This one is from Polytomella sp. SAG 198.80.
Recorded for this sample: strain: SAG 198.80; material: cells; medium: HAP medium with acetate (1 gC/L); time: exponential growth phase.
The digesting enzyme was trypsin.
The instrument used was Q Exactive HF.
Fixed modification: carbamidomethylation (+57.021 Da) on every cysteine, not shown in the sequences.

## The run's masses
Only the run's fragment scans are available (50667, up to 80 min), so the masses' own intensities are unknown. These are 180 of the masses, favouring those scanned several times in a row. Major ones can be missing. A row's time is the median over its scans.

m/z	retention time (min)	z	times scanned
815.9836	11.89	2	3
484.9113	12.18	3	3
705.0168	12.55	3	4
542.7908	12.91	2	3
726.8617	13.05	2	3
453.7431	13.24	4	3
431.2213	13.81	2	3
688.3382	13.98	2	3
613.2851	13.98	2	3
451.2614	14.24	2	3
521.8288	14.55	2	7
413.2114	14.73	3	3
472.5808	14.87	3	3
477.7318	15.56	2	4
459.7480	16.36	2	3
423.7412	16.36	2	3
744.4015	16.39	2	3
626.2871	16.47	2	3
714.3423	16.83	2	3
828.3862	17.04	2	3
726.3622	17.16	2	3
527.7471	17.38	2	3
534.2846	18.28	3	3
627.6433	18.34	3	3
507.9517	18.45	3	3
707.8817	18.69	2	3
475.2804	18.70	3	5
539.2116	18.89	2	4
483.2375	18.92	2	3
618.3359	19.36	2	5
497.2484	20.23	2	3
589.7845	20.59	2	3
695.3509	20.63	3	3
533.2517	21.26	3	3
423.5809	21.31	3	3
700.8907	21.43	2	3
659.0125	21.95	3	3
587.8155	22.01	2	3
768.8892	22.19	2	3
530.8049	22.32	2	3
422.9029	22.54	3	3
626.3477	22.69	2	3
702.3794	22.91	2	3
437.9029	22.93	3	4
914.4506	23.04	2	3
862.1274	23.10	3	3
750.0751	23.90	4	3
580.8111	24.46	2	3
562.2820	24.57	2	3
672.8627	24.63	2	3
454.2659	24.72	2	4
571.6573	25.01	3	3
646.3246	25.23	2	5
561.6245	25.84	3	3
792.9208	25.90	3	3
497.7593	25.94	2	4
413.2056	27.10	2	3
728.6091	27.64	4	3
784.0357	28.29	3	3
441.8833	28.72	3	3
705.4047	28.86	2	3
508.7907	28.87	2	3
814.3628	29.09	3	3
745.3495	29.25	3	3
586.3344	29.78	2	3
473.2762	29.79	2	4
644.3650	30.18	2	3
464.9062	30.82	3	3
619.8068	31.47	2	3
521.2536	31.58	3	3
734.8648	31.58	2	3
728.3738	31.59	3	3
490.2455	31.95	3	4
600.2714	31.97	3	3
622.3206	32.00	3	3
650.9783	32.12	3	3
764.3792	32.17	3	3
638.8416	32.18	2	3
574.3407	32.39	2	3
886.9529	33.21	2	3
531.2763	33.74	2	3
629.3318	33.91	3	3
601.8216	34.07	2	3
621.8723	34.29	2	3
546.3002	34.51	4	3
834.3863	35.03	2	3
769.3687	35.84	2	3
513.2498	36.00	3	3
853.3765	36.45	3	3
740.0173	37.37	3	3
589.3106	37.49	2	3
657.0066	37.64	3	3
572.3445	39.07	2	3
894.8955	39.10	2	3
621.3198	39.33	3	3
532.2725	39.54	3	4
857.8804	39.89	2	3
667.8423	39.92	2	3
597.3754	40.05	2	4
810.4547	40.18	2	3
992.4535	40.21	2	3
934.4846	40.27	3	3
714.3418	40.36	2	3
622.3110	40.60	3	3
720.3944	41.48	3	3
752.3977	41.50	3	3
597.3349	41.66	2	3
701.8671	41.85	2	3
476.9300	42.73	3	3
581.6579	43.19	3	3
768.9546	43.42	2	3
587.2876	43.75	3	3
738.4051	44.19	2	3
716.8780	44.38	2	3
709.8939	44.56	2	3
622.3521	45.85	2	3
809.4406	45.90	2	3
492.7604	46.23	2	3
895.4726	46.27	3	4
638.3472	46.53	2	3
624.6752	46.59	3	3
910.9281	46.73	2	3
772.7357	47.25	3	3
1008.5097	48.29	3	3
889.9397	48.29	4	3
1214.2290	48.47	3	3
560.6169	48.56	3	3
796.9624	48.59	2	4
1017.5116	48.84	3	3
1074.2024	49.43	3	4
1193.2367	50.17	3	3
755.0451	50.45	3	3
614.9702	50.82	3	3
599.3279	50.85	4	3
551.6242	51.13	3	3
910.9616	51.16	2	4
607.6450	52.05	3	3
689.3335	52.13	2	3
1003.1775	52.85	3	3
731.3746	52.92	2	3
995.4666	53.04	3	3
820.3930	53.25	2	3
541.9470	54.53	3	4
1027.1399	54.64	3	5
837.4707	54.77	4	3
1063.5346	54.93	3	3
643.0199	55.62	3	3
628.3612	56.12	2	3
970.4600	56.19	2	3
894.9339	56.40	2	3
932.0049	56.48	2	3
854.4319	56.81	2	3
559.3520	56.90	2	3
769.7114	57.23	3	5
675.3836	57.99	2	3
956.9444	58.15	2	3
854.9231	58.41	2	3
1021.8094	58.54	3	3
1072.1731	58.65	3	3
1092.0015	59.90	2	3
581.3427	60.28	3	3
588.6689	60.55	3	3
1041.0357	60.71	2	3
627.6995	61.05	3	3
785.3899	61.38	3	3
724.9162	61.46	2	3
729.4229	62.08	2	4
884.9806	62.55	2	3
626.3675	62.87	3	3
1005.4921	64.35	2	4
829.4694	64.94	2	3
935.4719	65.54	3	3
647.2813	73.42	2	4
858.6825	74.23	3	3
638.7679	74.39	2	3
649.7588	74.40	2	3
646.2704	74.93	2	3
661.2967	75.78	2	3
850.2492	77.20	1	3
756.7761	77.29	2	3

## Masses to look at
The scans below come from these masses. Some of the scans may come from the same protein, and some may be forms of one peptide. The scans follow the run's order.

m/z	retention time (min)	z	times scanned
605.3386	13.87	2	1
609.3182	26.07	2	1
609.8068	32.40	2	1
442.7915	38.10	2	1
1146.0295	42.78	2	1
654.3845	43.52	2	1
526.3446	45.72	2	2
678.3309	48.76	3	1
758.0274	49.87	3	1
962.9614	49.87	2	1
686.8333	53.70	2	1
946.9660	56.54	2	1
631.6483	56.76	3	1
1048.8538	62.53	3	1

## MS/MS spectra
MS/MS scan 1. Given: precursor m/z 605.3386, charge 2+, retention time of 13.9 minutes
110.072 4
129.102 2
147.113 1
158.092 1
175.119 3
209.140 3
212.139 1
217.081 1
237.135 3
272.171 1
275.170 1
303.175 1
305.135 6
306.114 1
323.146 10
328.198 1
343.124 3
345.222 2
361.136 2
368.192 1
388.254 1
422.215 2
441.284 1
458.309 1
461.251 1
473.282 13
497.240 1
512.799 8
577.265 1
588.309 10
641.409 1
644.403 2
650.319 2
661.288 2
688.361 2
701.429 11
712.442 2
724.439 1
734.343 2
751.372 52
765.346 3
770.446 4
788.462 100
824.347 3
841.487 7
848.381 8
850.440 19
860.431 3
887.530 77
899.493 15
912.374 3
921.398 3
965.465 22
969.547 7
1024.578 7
Identified fragments: 788.46 is y8, 887.53 is y9, 701.43 is y7, 323.15 is b3, 512.80 is y10 2+, 1024.58 is y10, 305.14 is b3-H2O, 770.45 is y8-H2O, 110.07 is immonium H, 209.14 is int HV-CO, 175.12 is y1, 237.14 is int HV, 345.22 is y3, 644.40 is y6, 422.22 is b4, 441.28 is y4-NH3, 328.20 is y3-NH3, 158.09 is a2, 458.31 is y4
Best match: NAHVSGSVIGIR (prob. 99%)
Source protein: glucose-1-phosphate adenylyltransferase (PPAR00522_LOCUS19355, A0A7S0VIW4, Polytomella parva)
Probable co-eluting peptide: SGTDVYDQGIR (2+, m/z 605.79): 361.14 is b4, 473.28 is y4, 588.31 is y5, 751.37 is y6, 850.44 is y7, 965.47 is y8

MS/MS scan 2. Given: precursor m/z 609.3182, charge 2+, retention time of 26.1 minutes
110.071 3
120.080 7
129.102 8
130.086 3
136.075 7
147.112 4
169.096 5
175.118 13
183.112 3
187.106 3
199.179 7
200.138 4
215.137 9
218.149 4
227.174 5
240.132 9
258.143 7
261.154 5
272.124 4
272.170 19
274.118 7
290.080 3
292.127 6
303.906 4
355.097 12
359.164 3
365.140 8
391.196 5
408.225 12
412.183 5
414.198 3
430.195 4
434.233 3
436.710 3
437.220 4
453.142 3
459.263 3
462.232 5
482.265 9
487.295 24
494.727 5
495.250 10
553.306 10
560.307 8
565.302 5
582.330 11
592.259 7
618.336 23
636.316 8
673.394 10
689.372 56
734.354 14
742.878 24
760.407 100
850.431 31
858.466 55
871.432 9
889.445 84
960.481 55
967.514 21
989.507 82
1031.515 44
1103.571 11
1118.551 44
Identified fragments: 760.41 is y8, 889.45 is y9, 689.37 is y7, 960.48 is y10, 1031.52 is y11, 1118.55 is y12, 487.30 is y5, 618.34 is y6, 175.12 is y1, 871.43 is y9-H2O, 240.13 is b3-H2O, 258.14 is b3, 274.12 is int AAM, 169.10 is b2-H2O, 272.12 is int AAE, 187.11 is b2, 436.71 is y9-NH3 2+
Best match: VSAAEAAMGAALR (prob. 99%)
Source protein: Ribosomal RNA-processing protein 12-like conserved domain-containing protein (PPAR00522_LOCUS19090, A0A7S0VI80, Polytomella parva)

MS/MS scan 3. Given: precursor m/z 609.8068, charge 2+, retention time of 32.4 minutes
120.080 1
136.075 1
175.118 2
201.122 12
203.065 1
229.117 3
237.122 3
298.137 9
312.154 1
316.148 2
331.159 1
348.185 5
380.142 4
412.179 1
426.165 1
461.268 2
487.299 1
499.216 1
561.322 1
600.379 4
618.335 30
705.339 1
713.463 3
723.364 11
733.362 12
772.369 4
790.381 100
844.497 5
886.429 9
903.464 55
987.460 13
Identified fragments: 790.38 is y7, 903.46 is y8, 618.34 is y5, 733.36 is y6, 201.12 is int SL, 298.14 is b3-H2O, 772.37 is y7-H2O, 316.15 is b3, 175.12 is y1, 203.07 is b2
Best match: DSLLGDGCIIR (prob. 99%)
Source protein: glucose-1-phosphate adenylyltransferase (PPAR00522_LOCUS19355, A0A7S0VIW4, Polytomella parva)

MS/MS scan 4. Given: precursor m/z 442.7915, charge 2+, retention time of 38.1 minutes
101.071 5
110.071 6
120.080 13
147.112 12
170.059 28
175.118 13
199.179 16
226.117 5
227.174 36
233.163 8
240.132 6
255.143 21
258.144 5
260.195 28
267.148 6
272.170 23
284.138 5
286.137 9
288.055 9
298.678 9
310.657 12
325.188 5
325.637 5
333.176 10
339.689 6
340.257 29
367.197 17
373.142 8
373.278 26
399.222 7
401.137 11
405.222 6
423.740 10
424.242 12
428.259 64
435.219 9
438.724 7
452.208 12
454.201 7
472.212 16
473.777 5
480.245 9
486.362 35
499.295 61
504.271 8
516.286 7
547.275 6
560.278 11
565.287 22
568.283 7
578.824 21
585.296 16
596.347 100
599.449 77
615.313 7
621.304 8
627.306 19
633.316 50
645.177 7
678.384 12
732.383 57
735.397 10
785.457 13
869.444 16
Identified fragments: 599.45 is y5, 486.36 is y4, 260.20 is y2, 373.28 is y3, 147.11 is y1, 286.14 is b3, 399.22 is b4, 258.14 is a3
Best match: DGIIIIIK (prob. 98%)
Source protein: glucose-1-phosphate adenylyltransferase (PPAR00522_LOCUS19355, A0A7S0VIW4, Polytomella parva)

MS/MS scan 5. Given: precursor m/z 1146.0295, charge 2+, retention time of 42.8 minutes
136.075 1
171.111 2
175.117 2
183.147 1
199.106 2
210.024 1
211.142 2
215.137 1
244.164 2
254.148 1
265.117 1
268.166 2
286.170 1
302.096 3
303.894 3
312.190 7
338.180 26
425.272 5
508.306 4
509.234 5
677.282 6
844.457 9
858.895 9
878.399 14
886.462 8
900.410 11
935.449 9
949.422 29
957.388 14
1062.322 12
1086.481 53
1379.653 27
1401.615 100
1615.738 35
Identified fragments: 1401.62 is y10, 1086.48 is y8, 949.42 is y7, 338.18 is y2, 878.40 is y6, 312.19 is b3, 425.27 is b4, 508.31 is b5-H2O, 175.12 is y1, 211.14 is int PI, 171.11 is a2, 199.11 is b2, 183.15 is int PI-CO, 215.14 is int LT, 136.08 is immonium Y
Best match: TPILTM[Oxidation]DVWEHAYYVDYR selected as M+3 (prob. 99%)
Source protein: Superoxide dismutase (A6XGW3, Polytomella parva)

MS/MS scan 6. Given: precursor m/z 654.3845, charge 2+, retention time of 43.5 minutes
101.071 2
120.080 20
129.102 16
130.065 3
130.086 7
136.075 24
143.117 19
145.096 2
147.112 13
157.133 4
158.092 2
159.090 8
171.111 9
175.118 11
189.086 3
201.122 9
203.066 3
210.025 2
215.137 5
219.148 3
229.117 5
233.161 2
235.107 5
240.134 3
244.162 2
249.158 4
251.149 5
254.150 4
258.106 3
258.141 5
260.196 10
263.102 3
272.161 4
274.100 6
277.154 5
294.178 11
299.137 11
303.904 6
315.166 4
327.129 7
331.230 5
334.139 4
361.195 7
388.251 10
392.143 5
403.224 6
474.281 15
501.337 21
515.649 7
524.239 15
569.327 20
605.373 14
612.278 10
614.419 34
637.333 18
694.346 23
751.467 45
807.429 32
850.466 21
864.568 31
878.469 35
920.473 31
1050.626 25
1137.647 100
Identified fragments: 1137.65 is y11, 751.47 is y7, 614.42 is y6, 807.43 is b8, 864.57 is y8, 1050.63 is y10, 694.35 is b7, 501.34 is y5, 569.33 is y11 2+, 143.12 is a2, 129.10 is y1-H2O, 147.11 is y1, 388.25 is y4, 260.20 is y2, 171.11 is b2, 130.09 is y1-NH3, 274.10 is int SDA, 258.14 is b3, 331.23 is y3, 251.15 is int LH, 240.13 is b3-H2O, 203.07 is int SD
Best match: AVSDALHLLGALK (prob. 99%)
Source protein: Ribosomal RNA-processing protein 12-like conserved domain-containing protein (PPAR00522_LOCUS19090, A0A7S0VI80, Polytomella parva)

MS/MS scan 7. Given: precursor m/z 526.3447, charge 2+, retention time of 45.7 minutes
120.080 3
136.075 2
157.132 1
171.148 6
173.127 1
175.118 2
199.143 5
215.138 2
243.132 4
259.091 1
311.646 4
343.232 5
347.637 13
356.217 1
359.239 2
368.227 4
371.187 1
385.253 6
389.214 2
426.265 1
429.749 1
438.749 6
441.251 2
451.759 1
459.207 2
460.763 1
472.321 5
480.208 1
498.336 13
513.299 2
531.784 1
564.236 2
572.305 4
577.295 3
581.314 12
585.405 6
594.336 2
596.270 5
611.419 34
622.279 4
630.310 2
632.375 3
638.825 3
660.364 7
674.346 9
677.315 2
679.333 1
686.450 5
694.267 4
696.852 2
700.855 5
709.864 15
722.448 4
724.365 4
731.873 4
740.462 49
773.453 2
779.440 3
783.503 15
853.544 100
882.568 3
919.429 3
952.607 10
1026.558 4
Identified fragments: 853.54 is y7, 740.46 is y6, 611.42 is y5, 498.34 is y4, 952.61 is y8, 385.25 is y3, 171.15 is a2, 199.14 is b2, 368.23 is y3-NH3, 722.45 is y6-H2O, 243.13 is int LE, 175.12 is y1, 215.14 is int LE-CO, 356.22 is int LEI
Best match: VVLEILPLR (prob. 99%)
Source protein: Ribosomal RNA-processing protein 12-like conserved domain-containing protein (PPAR00522_LOCUS19090, A0A7S0VI80, Polytomella parva)

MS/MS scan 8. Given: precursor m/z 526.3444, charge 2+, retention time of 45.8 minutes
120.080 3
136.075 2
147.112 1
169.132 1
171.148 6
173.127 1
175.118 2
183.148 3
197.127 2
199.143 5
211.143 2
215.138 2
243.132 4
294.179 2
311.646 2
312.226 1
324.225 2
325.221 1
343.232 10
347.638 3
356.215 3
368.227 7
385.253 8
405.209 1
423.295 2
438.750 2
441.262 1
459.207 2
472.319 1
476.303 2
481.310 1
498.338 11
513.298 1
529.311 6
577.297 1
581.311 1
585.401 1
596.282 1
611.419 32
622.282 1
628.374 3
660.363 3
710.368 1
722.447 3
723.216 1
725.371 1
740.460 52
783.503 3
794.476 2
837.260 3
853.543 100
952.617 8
Same precursor as scan 7 and at about the same time. The peaks in common include that scan's b2, y1, y3, y4, y5, y6, y7 and y8.
Identified fragments: 853.54 is y7, 740.46 is y6, 611.42 is y5, 498.34 is y4, 385.25 is y3, 952.62 is y8, 368.23 is y3-NH3, 171.15 is a2, 199.14 is b2, 243.13 is int LE, 183.15 is int LP-CO, 722.45 is y6-H2O, 356.22 is int LEI, 215.14 is int LE-CO, 211.14 is int LP, 324.23 is int ILP, 175.12 is y1, 312.23 is b3, 481.31 is y4-NH3
Best match: VVLEILPLR (prob. 99%)
Source protein: Ribosomal RNA-processing protein 12-like conserved domain-containing protein (PPAR00522_LOCUS19090, A0A7S0VI80, Polytomella parva)

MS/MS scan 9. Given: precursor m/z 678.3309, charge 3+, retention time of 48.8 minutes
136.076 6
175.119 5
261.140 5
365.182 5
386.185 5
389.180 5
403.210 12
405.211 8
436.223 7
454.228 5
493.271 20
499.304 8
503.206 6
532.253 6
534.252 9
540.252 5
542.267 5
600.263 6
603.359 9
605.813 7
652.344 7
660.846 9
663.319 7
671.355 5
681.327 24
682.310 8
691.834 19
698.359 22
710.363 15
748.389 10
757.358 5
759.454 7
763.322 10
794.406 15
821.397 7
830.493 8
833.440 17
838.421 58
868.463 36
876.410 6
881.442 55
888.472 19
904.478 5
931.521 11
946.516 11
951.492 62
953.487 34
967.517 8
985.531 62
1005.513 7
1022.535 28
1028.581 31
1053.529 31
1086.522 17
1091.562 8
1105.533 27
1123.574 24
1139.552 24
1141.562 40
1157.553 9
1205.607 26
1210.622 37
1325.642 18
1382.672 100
Identified fragments: 868.46 is y8, 1139.55 is y11-H2O, 681.33 is y6-NH3, 698.36 is y6, 1086.52 is y10, 794.41 is y7-NH3, 763.32 is b7, 1157.55 is y11, 436.22 is y4, 503.21 is b5, 876.41 is b8, 600.26 is b6, 136.08 is immonium Y
Best match: TASENPYIASMGIYVMSAK (prob. 90%)
Source protein: glucose-1-phosphate adenylyltransferase (PPAR00522_LOCUS19355, A0A7S0VIW4, Polytomella parva)

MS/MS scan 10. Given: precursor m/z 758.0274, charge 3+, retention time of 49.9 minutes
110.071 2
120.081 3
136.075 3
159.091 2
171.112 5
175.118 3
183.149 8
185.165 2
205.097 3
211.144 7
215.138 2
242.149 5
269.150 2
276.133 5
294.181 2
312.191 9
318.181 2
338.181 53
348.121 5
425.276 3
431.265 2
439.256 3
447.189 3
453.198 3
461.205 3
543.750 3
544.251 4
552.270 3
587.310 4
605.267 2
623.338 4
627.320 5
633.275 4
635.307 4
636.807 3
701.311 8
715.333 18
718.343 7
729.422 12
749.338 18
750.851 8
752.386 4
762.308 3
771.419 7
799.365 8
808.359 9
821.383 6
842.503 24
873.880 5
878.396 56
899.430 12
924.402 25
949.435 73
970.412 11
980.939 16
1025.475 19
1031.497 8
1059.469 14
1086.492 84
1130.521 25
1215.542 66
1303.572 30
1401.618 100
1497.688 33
Identified fragments: 1401.62 is y10, 1086.49 is y8, 949.44 is y7, 1215.54 is y9, 878.40 is y6, 338.18 is y2, 924.40 is y14 2+, 715.33 is y5, 980.94 is y15 2+, 808.36 is y12 2+, 312.19 is b3, 183.15 is int PI-CO, 701.31 is y10 2+, 750.85 is y11 2+, 211.14 is int PI, 171.11 is a2, 348.12 is int TMD, 873.88 is y13 2+, 544.25 is y8 2+ M+1, 461.21 is int LTMD, 543.75 is y8 2+, 552.27 is y4, 425.28 is b4, 136.08 is immonium Y, 175.12 is y1, 447.19 is int TMDV, 159.09 is immonium W, 294.18 is b3-H2O, 215.14 is int LT, 110.07 is immonium H
Best match: TPILTMDVWEHAYYVDYR (prob. 99%)
Source protein: Superoxide dismutase (A6XGW3, Polytomella parva)

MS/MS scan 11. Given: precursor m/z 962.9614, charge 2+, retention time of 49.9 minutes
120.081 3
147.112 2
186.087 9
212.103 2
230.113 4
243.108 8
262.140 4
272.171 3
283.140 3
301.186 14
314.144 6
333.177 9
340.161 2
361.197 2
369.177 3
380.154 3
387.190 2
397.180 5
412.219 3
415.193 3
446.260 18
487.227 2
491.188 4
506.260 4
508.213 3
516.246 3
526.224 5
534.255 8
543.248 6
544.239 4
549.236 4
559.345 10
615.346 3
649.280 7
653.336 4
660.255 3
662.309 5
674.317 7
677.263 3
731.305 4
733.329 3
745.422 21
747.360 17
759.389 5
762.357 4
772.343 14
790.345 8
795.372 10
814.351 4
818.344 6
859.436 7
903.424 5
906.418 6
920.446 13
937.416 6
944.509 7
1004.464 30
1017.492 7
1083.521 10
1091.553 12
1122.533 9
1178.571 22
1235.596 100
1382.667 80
Identified fragments: 1235.60 is y11, 1382.67 is y12, 1178.57 is y10, 745.42 is y6, 446.26 is y4, 747.36 is y13-NH3 2+, 1091.55 is y9, 559.35 is y5, 186.09 is b2, 333.18 is y3, 243.11 is b3, 1017.49 is y8-NH3, 543.25 is b6, 314.14 is b4, 526.22 is b6-NH3, 397.18 is b5-H2O, 230.11 is int TQ, 262.14 is y2, 415.19 is b5, 120.08 is immonium F, 212.10 is int TQ-H2O, 147.11 is y1
Best match: NAGATQFGSGW[Dioxidation]AWLLADK (prob. 85%); alternatively anything else (prob. 15%)
Source protein: Superoxide dismutase (A6XGW3, Polytomella parva)

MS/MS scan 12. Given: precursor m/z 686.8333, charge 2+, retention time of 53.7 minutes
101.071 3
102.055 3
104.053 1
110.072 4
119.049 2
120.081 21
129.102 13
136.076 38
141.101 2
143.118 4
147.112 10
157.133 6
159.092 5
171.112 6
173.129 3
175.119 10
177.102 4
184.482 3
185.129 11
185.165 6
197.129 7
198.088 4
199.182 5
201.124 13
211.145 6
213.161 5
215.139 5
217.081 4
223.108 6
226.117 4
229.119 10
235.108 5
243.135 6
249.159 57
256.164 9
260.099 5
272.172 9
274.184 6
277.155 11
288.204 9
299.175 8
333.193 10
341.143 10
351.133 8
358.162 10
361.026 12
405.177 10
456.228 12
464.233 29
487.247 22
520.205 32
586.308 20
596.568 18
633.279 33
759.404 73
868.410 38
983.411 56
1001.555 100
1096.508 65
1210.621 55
Identified fragments: 1096.51 is y8, 249.16 is a2, 983.41 is y7, 136.08 is immonium Y, 868.41 is y6, 520.21 is int DFQE, 464.23 is y3, 487.25 is b4-H2O, 120.08 is immonium F, 129.10 is y1-H2O, 277.16 is b2, 405.18 is int FQE, 333.19 is y2, 147.11 is y1, 159.09 is immonium W, 101.07 is immonium Q, 102.06 is immonium E, 104.05 is immonium M
Best match: YILDFQEMWK (prob. 98%)
Source protein: Ribosomal RNA-processing protein 12-like conserved domain-containing protein (PPAR00522_LOCUS19090, A0A7S0VI80, Polytomella parva)

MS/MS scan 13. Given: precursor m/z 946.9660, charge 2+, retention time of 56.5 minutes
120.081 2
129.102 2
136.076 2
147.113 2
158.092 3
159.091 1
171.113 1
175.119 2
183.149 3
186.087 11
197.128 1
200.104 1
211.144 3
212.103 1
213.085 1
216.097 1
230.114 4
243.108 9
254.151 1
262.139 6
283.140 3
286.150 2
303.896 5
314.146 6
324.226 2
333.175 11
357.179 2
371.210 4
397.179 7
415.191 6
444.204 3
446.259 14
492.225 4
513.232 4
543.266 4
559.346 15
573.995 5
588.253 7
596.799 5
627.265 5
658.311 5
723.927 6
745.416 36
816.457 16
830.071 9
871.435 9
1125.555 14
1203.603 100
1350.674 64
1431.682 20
Relative to scan 11, this peptide measures about 31.99 Da lighter. The peaks in common include that scan's b4, b5, y1, y2, y3, y4, y5 and y6. Moved by the same mass: that scan's y11 to 1203.60, y12 to 1350.67.
Identified fragments: 1203.60 is y11, 1350.67 is y12, 745.42 is y6, 816.46 is y7, 559.35 is y5, 446.26 is y4, 186.09 is b2, 333.18 is y3, 243.11 is b3, 397.18 is b5-H2O, 314.15 is b4, 415.19 is b5, 262.14 is y2, 230.11 is int TQ, 444.20 is int WAW, 158.09 is a2, 147.11 is y1, 120.08 is immonium F, 129.10 is y1-H2O, 286.15 is a4, 159.09 is immonium W, 212.10 is int TQ-H2O, 200.10 is int AGA
Best match: NAGATQFGSGWAWLLADK (prob. 99%)
Source protein: Superoxide dismutase (A6XGW3, Polytomella parva)

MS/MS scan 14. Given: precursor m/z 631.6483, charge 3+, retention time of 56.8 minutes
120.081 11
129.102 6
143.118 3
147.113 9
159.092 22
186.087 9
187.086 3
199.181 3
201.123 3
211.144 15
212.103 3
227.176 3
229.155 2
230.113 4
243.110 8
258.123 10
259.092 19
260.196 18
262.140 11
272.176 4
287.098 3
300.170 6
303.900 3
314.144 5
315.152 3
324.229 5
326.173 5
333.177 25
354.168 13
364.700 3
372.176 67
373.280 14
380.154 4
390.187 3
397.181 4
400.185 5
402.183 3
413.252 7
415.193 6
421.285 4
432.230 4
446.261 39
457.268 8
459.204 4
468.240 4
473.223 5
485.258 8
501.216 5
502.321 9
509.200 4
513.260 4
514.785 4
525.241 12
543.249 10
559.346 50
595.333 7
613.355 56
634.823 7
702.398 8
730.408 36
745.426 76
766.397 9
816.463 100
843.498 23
The same neutral mass as scan 13, in a different charge state and at about the same time. The peaks in common include that scan's b5, y1, y2, y3, y4, y5, y6 and y7.
Identified fragments: 816.46 is y7, 745.43 is y6, 559.35 is y5, 446.26 is y4, 333.18 is y3, 159.09 is immonium W, 525.24 is b6-H2O, 120.08 is immonium F, 262.14 is y2, 543.25 is b6, 258.12 is int WA, 147.11 is y1, 186.09 is b2, 243.11 is b3, 413.25 is int WLL, 129.10 is y1-H2O, 415.19 is b5, 300.17 is int WL, 314.14 is b4, 272.18 is int WL-CO, 397.18 is b5-H2O, 230.11 is int TQ, 227.18 is int LL, 212.10 is int TQ-H2O, 199.18 is int LL-CO, 364.70 is y6-NH3 2+
Best match: NAGATQFGSGWAWLLADK (prob. 99%)
Source protein: Superoxide dismutase (A6XGW3, Polytomella parva)

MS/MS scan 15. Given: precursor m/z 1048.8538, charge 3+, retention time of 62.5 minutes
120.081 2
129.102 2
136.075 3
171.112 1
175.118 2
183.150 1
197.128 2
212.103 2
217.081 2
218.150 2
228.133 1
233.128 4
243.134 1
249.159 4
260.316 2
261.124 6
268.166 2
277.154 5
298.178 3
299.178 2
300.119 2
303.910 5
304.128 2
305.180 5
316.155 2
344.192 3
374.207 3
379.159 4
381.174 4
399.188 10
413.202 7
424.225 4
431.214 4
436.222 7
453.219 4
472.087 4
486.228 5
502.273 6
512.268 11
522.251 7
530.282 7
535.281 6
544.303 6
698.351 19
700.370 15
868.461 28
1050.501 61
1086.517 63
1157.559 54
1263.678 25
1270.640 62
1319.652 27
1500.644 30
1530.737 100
Compared with scan 9, the neutral mass is about 1111.57 Da heavier. Shared peaks include scan 9's y4, y6, y8, y10 and y11.
Identified fragments: 1086.52 is y10, 1270.64 is y12, 1157.56 is y11, 868.46 is y8, 698.35 is y6, 512.27 is b5-H2O, 399.19 is b4-H2O, 530.28 is b5, 436.22 is y4, 413.20 is int VDPT, 535.28 is y5, 261.12 is int PY, 305.18 is y3, 277.15 is int YI, 431.21 is int DTTI, 249.16 is int YI-CO, 233.13 is int PY-CO, 374.21 is int PYI, 136.08 is immonium Y, 316.16 is b3, 212.10 is int NP, 129.10 is y1-H2O, 218.15 is y2, 217.08 is int DT, 171.11 is int LG
Best match: VDTTILGVDPTTASENPYIASMGIYVMSAK (prob. 90%)
Source protein: glucose-1-phosphate adenylyltransferase (PPAR00522_LOCUS19355, A0A7S0VIW4, Polytomella parva)

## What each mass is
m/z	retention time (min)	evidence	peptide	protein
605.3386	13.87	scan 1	NAHVSGSVIGIR	glucose-1-phosphate adenylyltransferase (A0A7S0VIW4)
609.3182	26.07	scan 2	VSAAEAAMGAALR	Ribosomal RNA-processing protein 12-like conserved domain-containing protein (A0A7S0VI80)
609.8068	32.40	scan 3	DSLLGDGCIIR	glucose-1-phosphate adenylyltransferase (A0A7S0VIW4)
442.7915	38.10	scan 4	DGIIIIIK	glucose-1-phosphate adenylyltransferase (A0A7S0VIW4)
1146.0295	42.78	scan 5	TPILTM[Oxidation]DVWEHAYYVDYR selected as M+3	Superoxide dismutase (A6XGW3)
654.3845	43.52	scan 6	AVSDALHLLGALK	Ribosomal RNA-processing protein 12-like conserved domain-containing protein (A0A7S0VI80)
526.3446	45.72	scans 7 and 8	VVLEILPLR	Ribosomal RNA-processing protein 12-like conserved domain-containing protein (A0A7S0VI80)
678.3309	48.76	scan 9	TASENPYIASMGIYVMSAK	glucose-1-phosphate adenylyltransferase (A0A7S0VIW4)
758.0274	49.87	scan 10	TPILTMDVWEHAYYVDYR	Superoxide dismutase (A6XGW3)
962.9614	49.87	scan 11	NAGATQFGSGW[Dioxidation]AWLLADK	Superoxide dismutase (A6XGW3)
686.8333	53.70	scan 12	YILDFQEMWK	Ribosomal RNA-processing protein 12-like conserved domain-containing protein (A0A7S0VI80)
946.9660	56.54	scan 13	NAGATQFGSGWAWLLADK	Superoxide dismutase (A6XGW3)
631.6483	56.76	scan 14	NAGATQFGSGWAWLLADK	Superoxide dismutase (A6XGW3)
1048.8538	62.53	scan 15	VDTTILGVDPTTASENPYIASMGIYVMSAK	glucose-1-phosphate adenylyltransferase (A0A7S0VIW4)

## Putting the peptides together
- Scans 1, 3, 4, 9 and 15: 5 peptides of glucose-1-phosphate adenylyltransferase (PPAR00522_LOCUS19355, A0A7S0VIW4, Polytomella parva). These scans cover residues 13-42, 135-145, 147-158 and 238-245 of its 255 residues.
- Scans 2, 6, 7, 8 and 12: 4 peptides of Ribosomal RNA-processing protein 12-like conserved domain-containing protein (PPAR00522_LOCUS19090, A0A7S0VI80, Polytomella parva). These scans cover residues 101-113, 172-181, 379-391 and 397-405 of its 541 residues.
- Scans 5, 10, 11, 13 and 14: 2 peptides of Superoxide dismutase (A6XGW3, Polytomella parva). These scans cover residues 101-118 and 139-156 of its 156 residues.